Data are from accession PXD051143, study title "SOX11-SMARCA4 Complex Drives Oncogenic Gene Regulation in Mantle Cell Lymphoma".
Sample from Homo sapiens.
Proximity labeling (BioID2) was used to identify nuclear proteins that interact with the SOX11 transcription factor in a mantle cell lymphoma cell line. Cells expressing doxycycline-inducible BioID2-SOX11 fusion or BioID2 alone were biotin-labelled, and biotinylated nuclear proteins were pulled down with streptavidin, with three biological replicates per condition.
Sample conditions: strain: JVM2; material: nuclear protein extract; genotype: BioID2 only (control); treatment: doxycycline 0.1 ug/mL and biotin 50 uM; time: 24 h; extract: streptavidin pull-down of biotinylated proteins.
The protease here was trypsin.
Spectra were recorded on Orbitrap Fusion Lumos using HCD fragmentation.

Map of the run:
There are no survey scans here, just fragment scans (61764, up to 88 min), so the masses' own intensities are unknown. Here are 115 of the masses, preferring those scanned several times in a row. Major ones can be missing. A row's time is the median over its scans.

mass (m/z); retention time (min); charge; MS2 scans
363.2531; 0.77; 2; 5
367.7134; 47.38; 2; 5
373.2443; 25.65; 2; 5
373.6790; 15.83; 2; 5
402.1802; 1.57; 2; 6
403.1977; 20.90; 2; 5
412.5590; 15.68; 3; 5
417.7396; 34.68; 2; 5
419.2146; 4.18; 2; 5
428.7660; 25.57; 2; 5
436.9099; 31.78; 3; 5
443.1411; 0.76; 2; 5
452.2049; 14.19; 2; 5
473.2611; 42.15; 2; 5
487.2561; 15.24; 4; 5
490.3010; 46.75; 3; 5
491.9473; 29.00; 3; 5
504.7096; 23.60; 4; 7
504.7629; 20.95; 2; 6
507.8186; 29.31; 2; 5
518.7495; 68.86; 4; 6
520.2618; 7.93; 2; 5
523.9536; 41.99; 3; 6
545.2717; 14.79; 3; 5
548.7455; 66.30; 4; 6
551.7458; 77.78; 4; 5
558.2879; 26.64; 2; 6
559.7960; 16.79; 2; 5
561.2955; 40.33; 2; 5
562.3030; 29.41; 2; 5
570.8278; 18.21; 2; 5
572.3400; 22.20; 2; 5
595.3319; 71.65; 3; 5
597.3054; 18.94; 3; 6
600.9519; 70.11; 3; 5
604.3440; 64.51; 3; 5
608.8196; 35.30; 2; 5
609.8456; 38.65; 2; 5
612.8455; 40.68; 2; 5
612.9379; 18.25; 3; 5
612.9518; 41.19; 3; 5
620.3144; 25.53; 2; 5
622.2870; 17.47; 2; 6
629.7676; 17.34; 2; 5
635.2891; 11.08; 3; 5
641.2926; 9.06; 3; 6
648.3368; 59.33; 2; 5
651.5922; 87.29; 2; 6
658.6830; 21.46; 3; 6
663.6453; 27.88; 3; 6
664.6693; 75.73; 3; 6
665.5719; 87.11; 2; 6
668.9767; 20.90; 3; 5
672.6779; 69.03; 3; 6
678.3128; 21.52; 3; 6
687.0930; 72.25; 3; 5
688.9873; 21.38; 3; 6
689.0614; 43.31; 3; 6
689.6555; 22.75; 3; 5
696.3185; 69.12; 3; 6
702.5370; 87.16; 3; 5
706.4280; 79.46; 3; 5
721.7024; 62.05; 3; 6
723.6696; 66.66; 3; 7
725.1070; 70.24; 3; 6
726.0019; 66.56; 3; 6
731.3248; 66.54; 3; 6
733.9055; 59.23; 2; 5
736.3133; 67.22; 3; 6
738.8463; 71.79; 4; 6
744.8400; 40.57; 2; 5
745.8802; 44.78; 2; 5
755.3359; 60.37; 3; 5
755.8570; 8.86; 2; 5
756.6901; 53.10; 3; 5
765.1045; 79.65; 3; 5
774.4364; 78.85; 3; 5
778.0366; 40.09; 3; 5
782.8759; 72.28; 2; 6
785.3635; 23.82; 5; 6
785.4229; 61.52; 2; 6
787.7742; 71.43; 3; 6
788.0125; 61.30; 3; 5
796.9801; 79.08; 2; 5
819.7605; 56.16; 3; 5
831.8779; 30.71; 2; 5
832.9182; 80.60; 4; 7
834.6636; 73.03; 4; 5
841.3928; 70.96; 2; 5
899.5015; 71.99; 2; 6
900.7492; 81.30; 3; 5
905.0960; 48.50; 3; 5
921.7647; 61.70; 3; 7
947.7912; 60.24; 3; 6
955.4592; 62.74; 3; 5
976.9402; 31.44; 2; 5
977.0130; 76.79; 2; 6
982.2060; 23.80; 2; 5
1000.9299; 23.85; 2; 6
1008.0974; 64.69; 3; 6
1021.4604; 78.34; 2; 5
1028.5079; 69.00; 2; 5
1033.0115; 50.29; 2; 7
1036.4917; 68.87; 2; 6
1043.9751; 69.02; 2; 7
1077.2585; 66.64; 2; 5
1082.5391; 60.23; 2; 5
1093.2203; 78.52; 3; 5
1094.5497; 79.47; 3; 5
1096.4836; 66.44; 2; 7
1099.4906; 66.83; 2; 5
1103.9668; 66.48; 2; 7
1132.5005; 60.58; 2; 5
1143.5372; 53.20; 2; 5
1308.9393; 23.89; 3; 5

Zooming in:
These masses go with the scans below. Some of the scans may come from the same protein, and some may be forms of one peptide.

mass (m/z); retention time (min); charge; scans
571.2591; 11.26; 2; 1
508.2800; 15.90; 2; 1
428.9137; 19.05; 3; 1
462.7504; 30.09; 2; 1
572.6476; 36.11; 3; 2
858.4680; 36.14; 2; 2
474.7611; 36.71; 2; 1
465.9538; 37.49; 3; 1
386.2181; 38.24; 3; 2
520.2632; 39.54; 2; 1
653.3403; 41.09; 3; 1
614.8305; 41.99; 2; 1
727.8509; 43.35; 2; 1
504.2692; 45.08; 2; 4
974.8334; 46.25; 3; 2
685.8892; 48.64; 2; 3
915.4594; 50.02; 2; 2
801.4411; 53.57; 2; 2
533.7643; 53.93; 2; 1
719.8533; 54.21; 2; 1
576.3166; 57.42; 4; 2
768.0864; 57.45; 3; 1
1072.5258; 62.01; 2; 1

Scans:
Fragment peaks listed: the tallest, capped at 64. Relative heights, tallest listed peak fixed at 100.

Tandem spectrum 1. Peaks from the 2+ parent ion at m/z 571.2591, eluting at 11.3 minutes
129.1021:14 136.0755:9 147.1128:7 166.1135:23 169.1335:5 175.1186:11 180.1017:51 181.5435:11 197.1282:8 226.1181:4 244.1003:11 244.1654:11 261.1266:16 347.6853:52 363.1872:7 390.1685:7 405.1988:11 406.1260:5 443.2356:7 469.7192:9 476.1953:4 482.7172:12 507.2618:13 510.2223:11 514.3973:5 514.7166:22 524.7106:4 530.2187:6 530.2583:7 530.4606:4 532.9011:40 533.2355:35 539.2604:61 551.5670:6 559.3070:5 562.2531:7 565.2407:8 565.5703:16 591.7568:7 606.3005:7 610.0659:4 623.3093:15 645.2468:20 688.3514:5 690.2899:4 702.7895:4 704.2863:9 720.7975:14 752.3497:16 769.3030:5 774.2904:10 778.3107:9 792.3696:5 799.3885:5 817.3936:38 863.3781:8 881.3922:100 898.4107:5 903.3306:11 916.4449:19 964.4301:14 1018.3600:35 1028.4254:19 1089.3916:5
Peaks accounted for: y1 at 147.11; y3 at 363.19; y4 at 510.22; y5 at 623.31; y6 at 752.35; y7 at 881.39; y8 at 1028.43; y8++ at 514.72; b2 at 261.13; b3 at 390.17; y1-H2O at 129.10; y5-CH4SO at 559.31; y6-CH4SO at 688.35; y7-CH4SO at 817.39; y7-H2O at 863.38; y8-CH4SO at 964.43; y8-CH4SO++ at 482.72; b2-CH4SO at 197.13; parent-CH4SO++ at 539.26; parent-H2O++ at 562.25; internal-M(+15.99)EE at 406.13
Candidates:
1. LM(+15.99)EEIM(+15.99)SEK	0.99
Protein: Probable ATP-dependent RNA helicase DDX5 (DDX5, P17844)
Probable co-eluting peptide: DREEDEEDAYERR, charge 3, m/z 571.24; its peaks: y1 at 175.12; b4 at 530.22; b5 at 645.25; b6 at 774.29; b7 at 903.33; b8 at 1018.36; b9 at 1089.39

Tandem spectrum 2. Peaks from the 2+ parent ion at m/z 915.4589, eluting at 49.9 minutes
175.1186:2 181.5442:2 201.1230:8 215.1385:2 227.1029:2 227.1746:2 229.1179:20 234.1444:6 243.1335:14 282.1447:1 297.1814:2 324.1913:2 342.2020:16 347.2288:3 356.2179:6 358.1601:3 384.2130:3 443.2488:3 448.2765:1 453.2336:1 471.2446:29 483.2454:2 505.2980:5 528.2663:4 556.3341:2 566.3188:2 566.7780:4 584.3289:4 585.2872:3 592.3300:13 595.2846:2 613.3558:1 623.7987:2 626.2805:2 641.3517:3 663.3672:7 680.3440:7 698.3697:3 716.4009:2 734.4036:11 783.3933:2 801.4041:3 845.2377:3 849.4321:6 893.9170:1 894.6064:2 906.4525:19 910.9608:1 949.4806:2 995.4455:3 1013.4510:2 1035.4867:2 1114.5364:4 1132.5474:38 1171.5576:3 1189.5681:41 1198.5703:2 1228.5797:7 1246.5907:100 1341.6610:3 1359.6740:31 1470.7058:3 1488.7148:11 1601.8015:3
Peaks accounted for: y2 at 234.14; y3 at 347.23; y4 at 448.28; y5 at 505.30; y6 at 592.33; y7 at 663.37; y8 at 734.40; y9 at 849.43; y10 at 906.45; y11 at 1035.49; y12 at 1132.55; y12++ at 566.78; y13 at 1189.57; y13++ at 595.28; y14 at 1246.59; y14++ at 623.80; y15 at 1359.67; y15++ at 680.34; y16 at 1488.71; y17 at 1601.80; y17++ at 801.40; b2 at 229.12; b3 at 342.20; b4 at 471.24; b5 at 584.33; b6 at 641.35; b7 at 698.37; y12-H2O at 1114.54; y13-H2O at 1171.56; y14-H2O at 1228.58; y15-H2O at 1341.66; y16-H2O at 1470.71; b3-H2O at 324.19; b4-H2O at 453.23; b5-H2O at 566.32; a2 at 201.12; a4 at 443.25; a5 at 556.33; a6 at 613.36; internal-TI at 215.14; internal-PE at 227.10; internal-IL at 227.17; internal-LE at 243.13; internal-ILE at 356.22
Candidates:
1. DILELGGPEGDAASGTISK	0.99
Protein: DNA methyltransferase 1-associated protein 1 (DMAP1, Q9NPF5)

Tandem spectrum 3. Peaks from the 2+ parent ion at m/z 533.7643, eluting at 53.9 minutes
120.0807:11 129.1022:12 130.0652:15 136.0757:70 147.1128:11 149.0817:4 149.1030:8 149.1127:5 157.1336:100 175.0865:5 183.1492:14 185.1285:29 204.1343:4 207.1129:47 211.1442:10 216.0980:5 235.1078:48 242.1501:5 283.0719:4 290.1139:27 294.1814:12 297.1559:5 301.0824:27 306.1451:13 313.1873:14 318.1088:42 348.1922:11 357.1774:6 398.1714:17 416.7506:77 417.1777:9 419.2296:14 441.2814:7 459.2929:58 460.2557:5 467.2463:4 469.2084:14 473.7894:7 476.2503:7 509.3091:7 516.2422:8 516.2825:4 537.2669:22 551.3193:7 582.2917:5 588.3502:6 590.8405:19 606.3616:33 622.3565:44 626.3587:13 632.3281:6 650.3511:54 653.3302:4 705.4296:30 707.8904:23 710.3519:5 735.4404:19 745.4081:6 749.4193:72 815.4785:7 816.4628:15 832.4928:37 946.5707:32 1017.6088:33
Peaks accounted for: y1 at 147.11; y2 at 294.18; y4 at 537.27; y5 at 650.35; y6 at 749.42; y7++ at 476.25; b2 at 318.11; b3 at 417.18; y1-H2O at 129.10; y7-H2O++ at 467.25; a2 at 290.11; internal-LNE at 357.18; immonium F at 120.08
Candidates:
1. DW(+15.99)VLNEFK	0.90
Protein: Probable ATP-dependent RNA helicase DDX5 (DDX5, P17844)

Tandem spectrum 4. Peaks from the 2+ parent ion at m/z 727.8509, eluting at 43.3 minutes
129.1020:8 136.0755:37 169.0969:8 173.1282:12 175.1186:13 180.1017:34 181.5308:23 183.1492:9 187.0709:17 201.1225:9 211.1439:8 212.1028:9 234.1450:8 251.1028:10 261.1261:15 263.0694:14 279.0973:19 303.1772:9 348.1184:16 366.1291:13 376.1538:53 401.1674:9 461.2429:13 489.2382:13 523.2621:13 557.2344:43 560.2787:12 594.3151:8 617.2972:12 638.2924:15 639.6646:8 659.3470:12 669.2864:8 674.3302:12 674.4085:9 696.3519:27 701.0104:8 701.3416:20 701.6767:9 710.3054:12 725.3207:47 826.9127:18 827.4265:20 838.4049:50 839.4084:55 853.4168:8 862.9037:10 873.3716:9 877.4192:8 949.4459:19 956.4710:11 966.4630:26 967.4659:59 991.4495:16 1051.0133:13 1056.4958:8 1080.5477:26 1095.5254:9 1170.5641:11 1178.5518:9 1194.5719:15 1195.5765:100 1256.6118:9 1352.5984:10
Peaks accounted for: y1 at 175.12; y4 at 523.26; y5 at 638.29; y6 at 725.32; y7 at 838.40; y8 at 966.46; y10 at 1194.57; b2 at 261.13; b3 at 376.15; b4 at 489.24; b5 at 617.30; y8-NH3 at 949.45; a4 at 461.24
Candidates:
1. LM(+15.99)DLQLSDSNFR	0.99
Protein: THO complex subunit 1 (THOC1, Q96FV9)

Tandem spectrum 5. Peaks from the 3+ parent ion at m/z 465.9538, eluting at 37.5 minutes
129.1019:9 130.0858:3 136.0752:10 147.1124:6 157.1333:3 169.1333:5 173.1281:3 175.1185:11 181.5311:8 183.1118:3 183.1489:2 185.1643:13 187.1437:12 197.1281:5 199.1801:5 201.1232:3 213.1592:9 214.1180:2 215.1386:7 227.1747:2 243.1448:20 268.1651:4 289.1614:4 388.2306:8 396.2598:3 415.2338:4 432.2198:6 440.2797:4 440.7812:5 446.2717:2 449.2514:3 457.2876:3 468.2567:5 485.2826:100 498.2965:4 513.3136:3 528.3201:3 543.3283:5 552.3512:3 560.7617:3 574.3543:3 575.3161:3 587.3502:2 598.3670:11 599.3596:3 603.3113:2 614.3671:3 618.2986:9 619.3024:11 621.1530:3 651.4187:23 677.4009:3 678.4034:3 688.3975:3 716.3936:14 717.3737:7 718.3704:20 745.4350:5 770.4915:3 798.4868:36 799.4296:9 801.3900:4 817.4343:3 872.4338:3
Peaks accounted for: y1 at 175.12; y2 at 289.16; y3 at 388.23; y4 at 485.28; y4++ at 243.14; y5 at 598.37; y6 at 745.44; b6 at 552.35; b7 at 651.42; b8 at 798.49; y4-NH3 at 468.26; b6-NH3++ at 268.17; a2 at 157.13; a8 at 770.49; internal-PV-CO at 169.13; internal-PV at 197.13; internal-VN at 214.12; internal-KPAV at 396.26; internal-PAVF at 415.23; internal-PAVFI at 528.32
Candidates:
1. ALAKPAVFIPVNR	0.99
Protein: Probable ATP-dependent RNA helicase DHX37 (DHX37, Q8IY37)

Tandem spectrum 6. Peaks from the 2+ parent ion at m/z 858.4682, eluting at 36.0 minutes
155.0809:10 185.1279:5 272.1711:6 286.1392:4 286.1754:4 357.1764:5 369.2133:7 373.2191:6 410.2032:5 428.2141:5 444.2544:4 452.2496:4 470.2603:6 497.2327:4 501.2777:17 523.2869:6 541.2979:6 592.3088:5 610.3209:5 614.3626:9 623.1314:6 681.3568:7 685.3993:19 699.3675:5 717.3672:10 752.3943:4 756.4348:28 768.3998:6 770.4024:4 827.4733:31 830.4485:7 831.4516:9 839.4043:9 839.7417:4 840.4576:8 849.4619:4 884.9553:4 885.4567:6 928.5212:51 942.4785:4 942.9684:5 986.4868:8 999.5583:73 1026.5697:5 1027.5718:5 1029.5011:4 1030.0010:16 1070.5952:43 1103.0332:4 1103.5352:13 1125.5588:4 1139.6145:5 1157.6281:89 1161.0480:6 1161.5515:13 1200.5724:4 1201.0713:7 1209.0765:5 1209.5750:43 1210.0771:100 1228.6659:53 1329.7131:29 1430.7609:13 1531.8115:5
Peaks accounted for: y2 at 272.17; y3 at 373.22; y4 at 444.25; y5 at 501.28; y6 at 614.36; y7 at 685.40; y8 at 756.43; y9 at 827.47; y10 at 928.52; y11 at 999.56; y12 at 1070.60; y13 at 1157.63; y14 at 1228.67; y15 at 1329.71; y16 at 1430.76; y17 at 1531.81; b2 at 185.13; b3 at 286.18; y13-H2O at 1139.61; b4-H2O at 369.21; b5-H2O at 470.26; b6-H2O at 541.30; b8-H2O at 699.37; b9-H2O at 770.40; parent-H2O++ at 849.46
Candidates:
1. IATTTASAATAAAIGATPR	0.99
Protein: Nuclear mitotic apparatus protein 1 (NUMA1, Q14980)

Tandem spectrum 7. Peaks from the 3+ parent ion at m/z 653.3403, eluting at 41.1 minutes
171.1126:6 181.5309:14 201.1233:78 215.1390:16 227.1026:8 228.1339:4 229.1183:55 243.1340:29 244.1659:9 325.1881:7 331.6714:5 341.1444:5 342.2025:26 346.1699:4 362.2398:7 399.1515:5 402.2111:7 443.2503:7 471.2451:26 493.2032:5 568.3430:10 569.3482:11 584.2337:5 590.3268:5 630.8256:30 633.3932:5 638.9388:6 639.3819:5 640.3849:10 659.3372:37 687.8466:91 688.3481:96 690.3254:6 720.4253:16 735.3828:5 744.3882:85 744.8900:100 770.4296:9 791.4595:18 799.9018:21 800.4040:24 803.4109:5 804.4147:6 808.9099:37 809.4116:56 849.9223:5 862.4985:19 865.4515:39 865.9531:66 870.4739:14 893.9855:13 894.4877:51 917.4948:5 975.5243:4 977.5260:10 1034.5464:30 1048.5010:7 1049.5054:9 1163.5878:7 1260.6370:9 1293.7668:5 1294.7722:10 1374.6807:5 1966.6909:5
Compared with scan 2, the neutral mass is about 128.10 Da heavier. Recurring here: scan 2's b2, b3 and b4. Shifted by that mass: scan 2's y2 to 362.24 (y3 here), y5 to 633.39 (y6 here), y6 to 720.43 (y7 here), y7 to 791.46 (y8 here), y8 to 862.50 (y9 here).
Peaks accounted for: y3 at 362.24; y6 at 633.39; y7 at 720.43; y8 at 791.46; y9 at 862.50; y10 at 977.53; y11 at 1034.55; y12 at 1163.59; y13 at 1260.64; y13++ at 630.83; y14++ at 659.34; y15 at 1374.68; y15++ at 687.85; y16++ at 744.39; y17++ at 808.91; y18++ at 865.45; b2 at 229.12; b3 at 342.20; b4 at 471.25; y16-H2O++ at 735.38; y17-H2O++ at 799.90; y17-NH3++ at 800.40; a2 at 201.12; a4 at 443.25; internal-LG at 171.11; internal-TI at 215.14; internal-PE at 227.10; internal-LGG at 228.13; internal-LE at 243.13; internal-LGGP at 325.19; internal-GGPE at 341.14; internal-PEGD at 399.15; y15++ M+1 at 688.35; y16++ M+1 at 744.89; y17++ M+1 at 809.41; y18++ M+1 at 865.95
Candidates:
1. DILELGGPEGDAASGTISKK	0.99
Protein: DNA methyltransferase 1-associated protein 1 (DMAP1, Q9NPF5)

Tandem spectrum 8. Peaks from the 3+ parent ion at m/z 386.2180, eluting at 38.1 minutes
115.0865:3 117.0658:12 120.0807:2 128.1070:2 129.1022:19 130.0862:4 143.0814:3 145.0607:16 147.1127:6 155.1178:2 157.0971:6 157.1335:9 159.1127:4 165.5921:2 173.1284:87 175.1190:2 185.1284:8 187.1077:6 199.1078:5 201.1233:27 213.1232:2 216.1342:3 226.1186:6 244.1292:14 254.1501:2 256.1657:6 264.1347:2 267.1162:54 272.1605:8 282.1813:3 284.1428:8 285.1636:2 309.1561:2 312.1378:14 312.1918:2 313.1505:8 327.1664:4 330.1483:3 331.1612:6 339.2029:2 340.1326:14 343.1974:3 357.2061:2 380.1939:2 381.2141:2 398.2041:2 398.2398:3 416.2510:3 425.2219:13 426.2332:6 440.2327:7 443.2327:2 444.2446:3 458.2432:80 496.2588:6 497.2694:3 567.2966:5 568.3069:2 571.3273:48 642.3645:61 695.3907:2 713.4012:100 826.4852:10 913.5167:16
Peaks accounted for: no assignments
Candidates: no peptide assigned

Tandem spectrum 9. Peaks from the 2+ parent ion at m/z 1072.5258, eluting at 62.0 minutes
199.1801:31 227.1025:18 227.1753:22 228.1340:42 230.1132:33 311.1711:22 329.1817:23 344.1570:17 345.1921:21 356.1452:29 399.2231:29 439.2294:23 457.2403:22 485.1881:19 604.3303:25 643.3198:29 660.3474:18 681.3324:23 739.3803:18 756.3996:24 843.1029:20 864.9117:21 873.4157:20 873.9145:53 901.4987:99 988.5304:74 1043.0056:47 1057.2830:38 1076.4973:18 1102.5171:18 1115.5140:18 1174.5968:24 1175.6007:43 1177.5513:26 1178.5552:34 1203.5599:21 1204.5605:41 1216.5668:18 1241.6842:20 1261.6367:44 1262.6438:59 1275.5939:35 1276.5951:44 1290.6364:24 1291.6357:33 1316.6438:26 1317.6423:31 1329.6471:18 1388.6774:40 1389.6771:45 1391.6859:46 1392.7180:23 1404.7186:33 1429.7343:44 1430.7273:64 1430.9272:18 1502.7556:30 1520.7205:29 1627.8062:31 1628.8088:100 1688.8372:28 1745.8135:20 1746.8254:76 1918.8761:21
Peaks accounted for: y5 at 604.33; y8 at 901.50; y9 at 988.53; y11 at 1261.64; y15 at 1745.81; y15++ at 873.42; b2 at 227.18; b4 at 399.22; a2 at 199.18; y11 M+1 at 1262.64
Candidates:
1. ILGDPEEESWSPSLTNLEK	0.90
Protein: Chromobox protein homolog 8 (CBX8, Q9HC52)

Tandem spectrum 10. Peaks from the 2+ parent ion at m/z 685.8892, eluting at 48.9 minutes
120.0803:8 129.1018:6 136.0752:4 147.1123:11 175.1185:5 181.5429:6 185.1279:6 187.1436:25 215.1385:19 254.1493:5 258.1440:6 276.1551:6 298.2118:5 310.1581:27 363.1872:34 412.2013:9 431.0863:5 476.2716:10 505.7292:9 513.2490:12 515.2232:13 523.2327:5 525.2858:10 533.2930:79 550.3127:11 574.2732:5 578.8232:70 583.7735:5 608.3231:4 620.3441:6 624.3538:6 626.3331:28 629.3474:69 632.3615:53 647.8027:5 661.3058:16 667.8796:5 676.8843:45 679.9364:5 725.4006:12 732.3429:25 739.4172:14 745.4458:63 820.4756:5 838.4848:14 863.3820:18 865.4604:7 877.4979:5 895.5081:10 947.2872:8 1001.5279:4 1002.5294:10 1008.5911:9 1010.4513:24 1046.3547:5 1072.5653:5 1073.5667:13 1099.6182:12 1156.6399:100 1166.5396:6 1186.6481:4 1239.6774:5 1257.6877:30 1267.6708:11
Peaks accounted for: y1 at 147.11; y2 at 276.16; y3 at 363.19; y4 at 476.27; y6 at 745.45; b5 at 513.25; b6 at 626.33; b8 at 895.51; b9 at 1008.59; y1-H2O at 129.10; y2-H2O at 258.14; b6-H2O at 608.32; b8-H2O at 877.50; parent-H2O++ at 676.88
Candidates:
1. SGRPS(+27.99)LRLLSEK	0.40
2. S(+27.99)GRPSLRLLSEK	0.35
3. (+27.99)-SGRPSLRLLSEK	0.10
4. something else	0.15
The fragments leave the site open.
Protein: RNA exonuclease 4 (REXO4, Q9GZR2)

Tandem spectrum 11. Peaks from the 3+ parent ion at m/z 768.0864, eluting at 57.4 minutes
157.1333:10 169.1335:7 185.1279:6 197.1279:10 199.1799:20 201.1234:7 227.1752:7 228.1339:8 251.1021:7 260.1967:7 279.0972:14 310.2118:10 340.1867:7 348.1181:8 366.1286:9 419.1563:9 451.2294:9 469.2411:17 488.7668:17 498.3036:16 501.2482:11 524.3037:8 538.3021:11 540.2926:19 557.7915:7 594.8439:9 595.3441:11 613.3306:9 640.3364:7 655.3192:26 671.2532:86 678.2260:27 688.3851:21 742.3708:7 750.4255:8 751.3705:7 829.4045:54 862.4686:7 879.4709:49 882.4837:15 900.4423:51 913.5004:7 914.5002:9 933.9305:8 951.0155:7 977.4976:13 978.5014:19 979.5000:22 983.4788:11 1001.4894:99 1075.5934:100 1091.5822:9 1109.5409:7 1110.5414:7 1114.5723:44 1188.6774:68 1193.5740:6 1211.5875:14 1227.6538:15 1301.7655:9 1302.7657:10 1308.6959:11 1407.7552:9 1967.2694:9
Peaks accounted for: y2 at 260.20; y4 at 498.30; y5 at 613.33; y6 at 742.37; y7 at 829.40; y8 at 900.44; y9 at 1001.49; y9++ at 501.25; y10 at 1114.57; y10++ at 557.79; y11 at 1227.65; b2 at 185.13; b5 at 540.29; b7 at 750.43; b8 at 879.47; b9++ at 488.77; b10 at 1075.59; b10++ at 538.30; b11 at 1188.68; b11++ at 594.84; b12 at 1301.77; y9-H2O at 983.48; a2 at 157.13; internal-PV-CO at 169.13; internal-PV at 197.13; internal-LI-CO at 199.18; internal-LI at 227.18; internal-PVL at 310.21; internal-PIE at 340.19; b11++ M+1 at 595.34; b12 M+1 at 1302.77
Candidates:
1. ALAFHPIEPVLITASEDHTLK	0.99
Protein: Striatin (STRN, O43815)

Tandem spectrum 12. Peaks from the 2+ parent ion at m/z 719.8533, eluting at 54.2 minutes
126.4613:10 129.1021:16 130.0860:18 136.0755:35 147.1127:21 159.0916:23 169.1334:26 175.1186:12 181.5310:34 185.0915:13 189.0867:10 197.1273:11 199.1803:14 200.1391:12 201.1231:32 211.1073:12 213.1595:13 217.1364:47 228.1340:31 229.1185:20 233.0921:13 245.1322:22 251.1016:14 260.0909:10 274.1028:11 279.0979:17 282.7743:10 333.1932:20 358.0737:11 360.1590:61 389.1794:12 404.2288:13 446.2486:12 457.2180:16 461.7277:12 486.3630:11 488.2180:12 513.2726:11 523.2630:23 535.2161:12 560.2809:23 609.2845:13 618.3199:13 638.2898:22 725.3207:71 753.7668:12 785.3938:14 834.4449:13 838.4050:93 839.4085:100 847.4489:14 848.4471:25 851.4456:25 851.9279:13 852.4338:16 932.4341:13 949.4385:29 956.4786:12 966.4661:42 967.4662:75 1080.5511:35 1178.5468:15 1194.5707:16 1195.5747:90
Compared with scan 4, this peptide measures about 16.00 Da lighter. Recurring here: scan 4's y1, y4, y5, y6, y7, y8 and y10. Shifted by that mass: that scan's b2 to 245.13, b3 to 360.16.
Peaks accounted for: y1 at 175.12; y4 at 523.26; y5 at 638.29; y6 at 725.32; y7 at 838.41; y8 at 966.47; y10 at 1194.57; b2 at 245.13; b3 at 360.16; y8-NH3 at 949.44; a2 at 217.14; internal-MDLQ at 488.22; y7 M+1 at 839.41
Candidates:
1. LMDLQLSDSNFR	0.99
Protein: THO complex subunit 1 (THOC1, Q96FV9)

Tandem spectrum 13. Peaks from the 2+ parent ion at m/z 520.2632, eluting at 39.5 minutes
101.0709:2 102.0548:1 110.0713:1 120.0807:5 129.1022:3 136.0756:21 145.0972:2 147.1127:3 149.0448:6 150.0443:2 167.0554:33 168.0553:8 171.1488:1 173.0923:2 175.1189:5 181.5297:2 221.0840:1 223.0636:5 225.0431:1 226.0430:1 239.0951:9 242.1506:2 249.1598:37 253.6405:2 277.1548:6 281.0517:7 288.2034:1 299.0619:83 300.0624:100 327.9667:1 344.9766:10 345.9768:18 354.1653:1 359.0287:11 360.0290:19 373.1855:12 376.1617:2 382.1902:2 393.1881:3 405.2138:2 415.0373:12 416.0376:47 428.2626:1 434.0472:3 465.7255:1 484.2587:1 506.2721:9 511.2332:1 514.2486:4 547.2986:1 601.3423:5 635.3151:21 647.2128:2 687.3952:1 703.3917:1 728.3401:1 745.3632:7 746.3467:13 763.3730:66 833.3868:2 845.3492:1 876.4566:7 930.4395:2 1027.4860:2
Peaks accounted for: y1 at 175.12; y2 at 393.19; y3 at 506.27; y4 at 635.32; y5 at 763.37; y5++ at 382.19; y6 at 876.46; b2 at 277.15; b3 at 405.21; y2-NH3 at 376.16; y5-H2O at 745.36; y5-NH3 at 746.35; y5-H2O++ at 373.19; a2 at 249.16; immonium Q at 101.07; immonium E at 102.05; immonium Y at 136.08
Candidates:
1. YIQELW(+31.99)R	0.90
Protein: Large ribosomal subunit protein eL15 (RPL15, P61313)

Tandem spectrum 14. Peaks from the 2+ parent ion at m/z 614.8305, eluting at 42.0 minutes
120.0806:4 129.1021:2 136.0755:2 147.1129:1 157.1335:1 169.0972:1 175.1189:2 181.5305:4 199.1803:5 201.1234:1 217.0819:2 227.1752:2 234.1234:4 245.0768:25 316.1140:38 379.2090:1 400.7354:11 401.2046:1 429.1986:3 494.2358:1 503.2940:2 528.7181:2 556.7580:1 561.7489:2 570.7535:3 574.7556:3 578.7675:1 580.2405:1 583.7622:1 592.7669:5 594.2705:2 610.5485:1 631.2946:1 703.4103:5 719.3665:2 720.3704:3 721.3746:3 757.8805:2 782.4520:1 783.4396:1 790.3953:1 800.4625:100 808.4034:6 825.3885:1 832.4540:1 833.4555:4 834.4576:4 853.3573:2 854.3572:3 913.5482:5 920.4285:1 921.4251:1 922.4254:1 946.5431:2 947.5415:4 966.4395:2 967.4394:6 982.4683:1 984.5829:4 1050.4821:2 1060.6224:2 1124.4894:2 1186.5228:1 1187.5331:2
Peaks accounted for: y1 at 175.12; y4 at 503.29; y6 at 703.41; y7 at 800.46; y7++ at 400.74; y8 at 913.55; y9 at 984.58; b2 at 245.08; b3 at 316.11; b4 at 429.20; y7-H2O at 782.45; y7-NH3 at 783.44; a2 at 217.08; a4 at 401.20; internal-SL at 201.12
Candidates:
1. DEALPSLTQVR	0.99
Protein: DNA excision repair protein ERCC-5 (ERCC5, P28715)

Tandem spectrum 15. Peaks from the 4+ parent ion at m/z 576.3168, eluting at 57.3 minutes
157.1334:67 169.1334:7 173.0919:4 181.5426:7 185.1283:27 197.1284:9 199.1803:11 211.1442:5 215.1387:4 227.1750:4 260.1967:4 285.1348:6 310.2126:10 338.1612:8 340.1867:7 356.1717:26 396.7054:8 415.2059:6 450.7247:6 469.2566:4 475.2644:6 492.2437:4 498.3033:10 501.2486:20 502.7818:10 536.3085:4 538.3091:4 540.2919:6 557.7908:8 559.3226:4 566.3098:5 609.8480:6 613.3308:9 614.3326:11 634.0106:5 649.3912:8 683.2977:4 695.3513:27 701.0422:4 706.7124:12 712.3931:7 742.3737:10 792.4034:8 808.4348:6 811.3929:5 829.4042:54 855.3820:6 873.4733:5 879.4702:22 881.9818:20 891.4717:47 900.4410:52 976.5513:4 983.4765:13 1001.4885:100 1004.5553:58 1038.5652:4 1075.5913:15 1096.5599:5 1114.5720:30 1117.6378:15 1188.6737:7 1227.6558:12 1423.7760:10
The same neutral mass as scan 11, in a different charge state and at about the same time. The peaks in common include scan 11's y6, y7, y8, y9, y9++, y10, y10++ and y11.
Peaks accounted for: y2 at 260.20; y4 at 498.30; y5 at 613.33; y6 at 742.37; y7 at 829.40; y7++ at 415.21; y8 at 900.44; y8++ at 450.72; y9 at 1001.49; y9++ at 501.25; y10 at 1114.57; y10++ at 557.79; y11 at 1227.66; y11++ at 614.33; y13 at 1423.78; y13++ at 712.39; y13+++ at 475.26; y16++ at 881.98; y17+++ at 634.01; y19+++ at 706.71; b2 at 185.13; b5 at 540.29; b8 at 879.47; b10 at 1075.59; b11 at 1188.67; y7-H2O at 811.39; y9-H2O at 983.48; y9-H2O++ at 492.24; y10-H2O at 1096.56; y16-NH3++ at 873.47; a2 at 157.13; internal-PV-CO at 169.13; internal-TA at 173.09; internal-PV at 197.13; internal-LI-CO at 199.18; internal-PI at 211.14; internal-IT at 215.14; internal-LI at 227.18; internal-FH at 285.13; internal-PVL at 310.21; internal-PIE at 340.19; internal-AFH at 356.17; internal-LAFH at 469.26; internal-PIEPV at 536.31; internal-PIEPVL at 649.39
Candidates:
1. ALAFHPIEPVLITASEDHTLK	0.99
Protein: Striatin (STRN, O43815)

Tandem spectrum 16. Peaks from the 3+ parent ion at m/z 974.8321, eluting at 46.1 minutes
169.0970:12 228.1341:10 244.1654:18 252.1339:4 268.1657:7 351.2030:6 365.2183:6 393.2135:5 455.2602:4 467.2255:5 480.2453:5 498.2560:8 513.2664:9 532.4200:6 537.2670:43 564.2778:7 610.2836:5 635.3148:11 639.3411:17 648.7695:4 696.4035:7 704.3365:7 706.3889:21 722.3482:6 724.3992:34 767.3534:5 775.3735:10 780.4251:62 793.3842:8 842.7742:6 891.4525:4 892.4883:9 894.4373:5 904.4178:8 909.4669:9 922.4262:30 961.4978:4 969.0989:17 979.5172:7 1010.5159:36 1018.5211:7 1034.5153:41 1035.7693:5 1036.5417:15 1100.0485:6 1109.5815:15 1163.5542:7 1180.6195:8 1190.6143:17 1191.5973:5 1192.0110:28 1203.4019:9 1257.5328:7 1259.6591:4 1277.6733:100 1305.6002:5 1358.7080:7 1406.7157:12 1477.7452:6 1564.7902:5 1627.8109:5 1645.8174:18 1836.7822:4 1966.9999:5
Peaks accounted for: y2 at 244.17; y5 at 513.27; y8 at 780.43; y9 at 909.47; y10 at 1010.52; y11 at 1109.58; y12 at 1180.62; y13 at 1277.67; y13++ at 639.34; y14 at 1406.72; y15 at 1477.75; y16 at 1564.79; y24++ at 1100.05; b3 at 228.13; b6 at 455.26; b9 at 724.40; b11 at 892.49; b12 at 979.52; b13 at 1036.54; b15 at 1190.61; b17 at 1358.71; b20 at 1645.82; y9-H2O at 891.45; y13-H2O at 1259.66; b9-H2O at 706.39; b20-H2O at 1627.81; a9 at 696.40; internal-PA at 169.10; internal-PGP at 252.13; internal-PAV at 268.17; internal-PASGPG at 467.23; internal-PAVTE at 498.26; internal-PGLGPD at 537.27
Candidates:
1. AGVLGGPATPASGPGPASAEPAVTEPGLGPDPK	0.99
Protein: DNA methyltransferase 1-associated protein 1 (DMAP1, Q9NPF5)

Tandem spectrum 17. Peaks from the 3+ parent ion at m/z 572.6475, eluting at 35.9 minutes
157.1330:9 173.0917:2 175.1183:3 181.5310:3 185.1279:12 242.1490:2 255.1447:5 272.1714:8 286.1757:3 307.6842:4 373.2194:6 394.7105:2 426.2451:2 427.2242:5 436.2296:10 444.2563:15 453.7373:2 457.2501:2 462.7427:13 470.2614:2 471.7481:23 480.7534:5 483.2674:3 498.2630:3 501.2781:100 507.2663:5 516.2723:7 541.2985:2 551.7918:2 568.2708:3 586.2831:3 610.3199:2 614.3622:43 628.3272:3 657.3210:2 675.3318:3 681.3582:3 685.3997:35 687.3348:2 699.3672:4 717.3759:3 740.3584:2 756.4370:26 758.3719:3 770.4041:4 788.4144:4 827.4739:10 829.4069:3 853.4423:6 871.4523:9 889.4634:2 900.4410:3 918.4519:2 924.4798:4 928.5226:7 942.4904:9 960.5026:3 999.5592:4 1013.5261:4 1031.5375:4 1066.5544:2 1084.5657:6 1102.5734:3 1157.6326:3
The same neutral mass as scan 6, at another charge and at about the same time. The peaks in common include that scan's y5, y6, y7, y8, y9, y10, y11 and y13.
Peaks accounted for: y1 at 175.12; y2 at 272.17; y3 at 373.22; y4 at 444.26; y5 at 501.28; y6 at 614.36; y6++ at 307.68; y7 at 685.40; y8 at 756.44; y9 at 827.47; y10 at 928.52; y11 at 999.56; y13 at 1157.63; b2 at 185.13; b3 at 286.18; b8 at 717.38; b9 at 788.41; b10 at 889.46; b11 at 960.50; b12 at 1031.54; b13 at 1102.57; y2-NH3 at 255.14; y4-H2O at 426.25; y5-H2O at 483.27; b5-H2O at 470.26; b6-H2O at 541.30; b7-H2O at 628.33; b8-H2O at 699.37; b9-H2O at 770.40; b10-H2O at 871.45; b11-H2O at 942.49; b12-H2O at 1013.53; b13-H2O at 1084.57; a2 at 157.13; internal-AT at 173.09; internal-AIG at 242.15
Candidates:
1. IATTTASAATAAAIGATPR	0.99
Protein: Nuclear mitotic apparatus protein 1 (NUMA1, Q14980)

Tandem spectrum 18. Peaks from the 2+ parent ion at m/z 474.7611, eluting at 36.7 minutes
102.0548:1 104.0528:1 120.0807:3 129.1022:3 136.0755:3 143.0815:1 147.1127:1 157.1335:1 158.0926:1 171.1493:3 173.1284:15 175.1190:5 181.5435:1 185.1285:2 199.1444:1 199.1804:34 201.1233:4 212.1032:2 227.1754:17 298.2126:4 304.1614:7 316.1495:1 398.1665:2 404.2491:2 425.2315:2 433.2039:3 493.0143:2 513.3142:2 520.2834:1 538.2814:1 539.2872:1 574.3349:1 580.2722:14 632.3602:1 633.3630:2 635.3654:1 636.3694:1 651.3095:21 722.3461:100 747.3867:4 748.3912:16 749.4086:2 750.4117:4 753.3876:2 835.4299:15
Peaks accounted for: y1 at 175.12; y2 at 304.16; y3 at 433.20; y4 at 580.27; y5 at 651.31; y6 at 722.35; y7 at 835.43; b2 at 227.18; b3 at 298.21; y1-NH3 at 158.09; a2 at 199.18; internal-AA at 143.08; internal-LA-CO at 157.13; internal-LA at 185.13; immonium E at 102.05; immonium F at 120.08
Candidates:
1. LLAAFEER	0.99
Protein: Chromobox protein homolog 8 (CBX8, Q9HC52)

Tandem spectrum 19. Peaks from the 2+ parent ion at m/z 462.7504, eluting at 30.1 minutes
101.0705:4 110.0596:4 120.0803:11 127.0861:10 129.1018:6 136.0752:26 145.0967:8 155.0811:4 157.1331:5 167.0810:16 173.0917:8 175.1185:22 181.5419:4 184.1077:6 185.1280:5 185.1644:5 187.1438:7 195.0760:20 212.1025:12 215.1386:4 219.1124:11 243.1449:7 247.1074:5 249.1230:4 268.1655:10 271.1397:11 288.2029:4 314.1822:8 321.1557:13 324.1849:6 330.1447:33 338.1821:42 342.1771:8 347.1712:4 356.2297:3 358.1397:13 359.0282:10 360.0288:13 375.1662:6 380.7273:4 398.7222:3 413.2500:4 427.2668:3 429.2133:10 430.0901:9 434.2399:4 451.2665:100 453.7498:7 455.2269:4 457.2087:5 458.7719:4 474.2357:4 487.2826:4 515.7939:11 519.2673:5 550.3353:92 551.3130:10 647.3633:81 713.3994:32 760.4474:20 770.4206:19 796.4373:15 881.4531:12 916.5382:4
Peaks accounted for: y1 at 175.12; y2 at 338.18; y3 at 451.27; y4 at 550.34; y5 at 713.40; y6 at 770.42; b1 at 155.08; b2 at 212.10; b3 at 375.17; b4 at 474.24; y2-NH3 at 321.16; y3-NH3 at 434.24; b2-NH3 at 195.08; b3-NH3 at 358.14; b4-NH3 at 457.21; a1 at 127.09; a2 at 184.11; a3 at 347.17; parent-H2O++ at 453.75; immonium Q at 101.07; immonium Y at 136.08
Candidates:
1. (+26.02)-QGYVIYR	0.85
2. something else	0.15
Protein: Large ribosomal subunit protein eL15 (RPL15, P61313)

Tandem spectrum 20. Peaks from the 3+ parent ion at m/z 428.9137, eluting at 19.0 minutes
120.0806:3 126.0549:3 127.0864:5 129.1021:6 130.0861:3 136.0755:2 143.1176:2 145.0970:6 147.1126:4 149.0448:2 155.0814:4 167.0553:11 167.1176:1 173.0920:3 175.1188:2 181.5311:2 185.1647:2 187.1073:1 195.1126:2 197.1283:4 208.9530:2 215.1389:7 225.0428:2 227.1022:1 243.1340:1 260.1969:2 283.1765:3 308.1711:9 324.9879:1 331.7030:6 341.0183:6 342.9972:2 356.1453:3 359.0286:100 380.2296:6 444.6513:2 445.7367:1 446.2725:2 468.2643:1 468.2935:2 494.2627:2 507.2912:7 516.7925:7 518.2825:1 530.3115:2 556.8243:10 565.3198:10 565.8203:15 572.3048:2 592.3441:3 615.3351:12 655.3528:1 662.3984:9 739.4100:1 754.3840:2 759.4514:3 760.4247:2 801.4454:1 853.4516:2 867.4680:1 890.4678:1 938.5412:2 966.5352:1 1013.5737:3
Peaks accounted for: y1 at 147.11; y2 at 260.20; y9 at 1013.57; y9++ at 507.29; y10++ at 556.82; y11++ at 592.34; b2 at 173.09; y1-H2O at 129.10; y1-NH3 at 130.09; y6-NH3 at 739.41; b2-H2O at 155.08; a2 at 145.10
Candidates:
1. TAVSGIRPENLK	0.90
Protein: RNA exonuclease 4 (REXO4, Q9GZR2)

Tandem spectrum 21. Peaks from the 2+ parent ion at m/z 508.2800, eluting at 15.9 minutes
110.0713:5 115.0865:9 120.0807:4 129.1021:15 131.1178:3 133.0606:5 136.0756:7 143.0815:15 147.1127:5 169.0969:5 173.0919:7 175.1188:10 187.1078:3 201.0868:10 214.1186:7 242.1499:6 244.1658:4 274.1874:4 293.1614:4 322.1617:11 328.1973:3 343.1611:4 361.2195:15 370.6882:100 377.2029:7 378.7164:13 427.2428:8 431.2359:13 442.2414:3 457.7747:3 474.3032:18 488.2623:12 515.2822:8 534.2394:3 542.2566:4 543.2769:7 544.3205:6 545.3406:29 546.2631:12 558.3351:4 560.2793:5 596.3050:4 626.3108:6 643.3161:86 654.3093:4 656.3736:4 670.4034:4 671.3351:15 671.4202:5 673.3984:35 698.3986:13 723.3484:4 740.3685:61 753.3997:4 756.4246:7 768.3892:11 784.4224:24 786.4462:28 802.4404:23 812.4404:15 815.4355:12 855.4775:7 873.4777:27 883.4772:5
Peaks accounted for: y1 at 175.12; y2 at 274.19; y3 at 361.22; y4 at 474.30; y5 at 545.34; y6 at 673.40; y7 at 802.44; y8 at 873.48; b2 at 143.08; b3 at 214.12; b4 at 343.16; b6 at 542.26; y6-NH3 at 656.37; y6-H2O++ at 328.20; a2 at 115.09
Candidates:
1. AAAEQAISVR	0.99
Protein: Exosome complex component 10 (EXOSC10, Q01780)

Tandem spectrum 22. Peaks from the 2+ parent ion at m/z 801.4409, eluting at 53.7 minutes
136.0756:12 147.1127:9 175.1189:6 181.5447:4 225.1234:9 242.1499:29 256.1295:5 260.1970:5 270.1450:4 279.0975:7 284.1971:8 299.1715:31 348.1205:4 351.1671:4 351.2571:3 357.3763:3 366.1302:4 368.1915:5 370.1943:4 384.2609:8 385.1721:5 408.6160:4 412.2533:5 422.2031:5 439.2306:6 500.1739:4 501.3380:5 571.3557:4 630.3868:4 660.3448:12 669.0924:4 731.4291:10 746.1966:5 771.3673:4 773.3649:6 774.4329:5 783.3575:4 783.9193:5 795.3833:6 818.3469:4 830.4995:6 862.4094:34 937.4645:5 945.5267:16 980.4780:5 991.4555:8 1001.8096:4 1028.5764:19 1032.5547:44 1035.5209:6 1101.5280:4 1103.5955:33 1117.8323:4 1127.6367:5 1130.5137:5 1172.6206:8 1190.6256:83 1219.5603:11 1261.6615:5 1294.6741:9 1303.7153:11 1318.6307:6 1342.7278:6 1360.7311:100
Peaks accounted for: y1 at 147.11; y2 at 260.20; y4 at 501.34; y5 at 630.39; y6 at 731.43; y7 at 830.50; y8 at 945.53; y9 at 1032.55; y10 at 1103.60; y11 at 1190.63; y12 at 1303.72; y13 at 1360.73; b2 at 242.15; b3 at 299.17; b4 at 412.25; y11-H2O at 1172.62; y13-H2O at 1342.73; b2-NH3 at 225.12; a4 at 384.26
Candidates:
1. LQGLSASDVTEQIIK	0.99
Protein: Methyl-CpG-binding domain protein 2 (MBD2, Q9UBB5)
Probable co-eluting peptide: AVLVDLEPGTMDSVR, charge 2, m/z 801.41; its peaks: y1 at 175.12; b3 at 284.20; y8 at 862.41; y9 at 991.46; y11 at 1219.56; y12 at 1318.63

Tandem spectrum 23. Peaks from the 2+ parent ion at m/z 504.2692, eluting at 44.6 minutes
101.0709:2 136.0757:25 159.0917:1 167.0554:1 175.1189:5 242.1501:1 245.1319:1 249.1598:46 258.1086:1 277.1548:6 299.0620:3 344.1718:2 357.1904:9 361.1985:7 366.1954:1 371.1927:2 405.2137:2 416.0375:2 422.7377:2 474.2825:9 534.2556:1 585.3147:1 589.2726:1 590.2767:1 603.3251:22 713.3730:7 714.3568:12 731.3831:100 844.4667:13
Relative to scan 13, this peptide measures about 31.99 Da lighter. Shared peaks include scan 13's b2, b3 and y1. Moved by the same mass, divided by the ion's charge: scan 13's y2 to 361.20, y3 to 474.28, y4 to 603.33, y5 to 731.38, y5++ to 366.20.
Peaks accounted for: y1 at 175.12; y2 at 361.20; y3 at 474.28; y4 at 603.33; y5 at 731.38; y5++ at 366.20; y6 at 844.47; y6++ at 422.74; b2 at 277.15; b3 at 405.21; b4 at 534.26; y2-NH3 at 344.17; y4-H2O at 585.31; y5-H2O at 713.37; y5-NH3 at 714.36; y5-H2O++ at 357.19; a2 at 249.16; internal-IQ at 242.15; internal-QE at 258.11; internal-IQE at 371.19; immonium Q at 101.07; immonium Y at 136.08; immonium W at 159.09
Candidates:
1. YIQELWR	0.99
Protein: Large ribosomal subunit protein eL15 (RPL15, P61313)

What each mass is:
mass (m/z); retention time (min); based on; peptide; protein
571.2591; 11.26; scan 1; LM(+15.99)EEIM(+15.99)SEK; DDX5
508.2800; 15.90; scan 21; AAAEQAISVR; EXOSC10
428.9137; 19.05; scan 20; TAVSGIRPENLK; REXO4
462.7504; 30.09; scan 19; (+26.02)-QGYVIYR; RPL15
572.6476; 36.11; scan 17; IATTTASAATAAAIGATPR; NUMA1
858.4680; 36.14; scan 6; IATTTASAATAAAIGATPR; NUMA1
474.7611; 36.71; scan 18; LLAAFEER; CBX8
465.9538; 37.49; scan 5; ALAKPAVFIPVNR; DHX37
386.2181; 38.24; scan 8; unlabelled; -
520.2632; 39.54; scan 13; YIQELW(+31.99)R; RPL15
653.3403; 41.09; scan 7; DILELGGPEGDAASGTISKK; DMAP1
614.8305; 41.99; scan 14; DEALPSLTQVR; ERCC5
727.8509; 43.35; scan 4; LM(+15.99)DLQLSDSNFR; THOC1
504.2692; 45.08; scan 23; YIQELWR; RPL15
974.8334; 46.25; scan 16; AGVLGGPATPASGPGPASAEPAVTEPGLGPDPK; DMAP1
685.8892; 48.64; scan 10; SGRPS(+27.99)LRLLSEK (site uncertain); REXO4
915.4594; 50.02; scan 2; DILELGGPEGDAASGTISK; DMAP1
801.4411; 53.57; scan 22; LQGLSASDVTEQIIK; MBD2
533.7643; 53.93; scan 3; DW(+15.99)VLNEFK; DDX5
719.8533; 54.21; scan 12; LMDLQLSDSNFR; THOC1
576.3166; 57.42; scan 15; ALAFHPIEPVLITASEDHTLK; STRN
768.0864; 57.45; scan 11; ALAFHPIEPVLITASEDHTLK; STRN
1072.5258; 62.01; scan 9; ILGDPEEESWSPSLTNLEK; CBX8

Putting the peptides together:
- Scans 1 and 3: 2 peptides of Probable ATP-dependent RNA helicase DDX5 (DDX5, P17844). These scans cover residues 332-340 and 381-388 of its 614 residues.
- Scans 2, 7 and 16: 3 peptides of DNA methyltransferase 1-associated protein 1 (DMAP1, Q9NPF5). These scans cover residues 9-28 and 401-433 of its 467 residues.
- Scans 9 and 18: 2 peptides of Chromobox protein homolog 8 (CBX8, Q9HC52). These scans cover residues 53-60 and 342-360 of its 389 residues.
- Scans 10 and 20: 2 peptides of RNA exonuclease 4 (REXO4, Q9GZR2). These scans cover residues 291-302 and 359-370 of its 422 residues.
- Scans 13, 19 and 23: 2 peptides of Large ribosomal subunit protein eL15 (RPL15, P61313). These scans cover residues 6-12 and 57-63 of its 204 residues.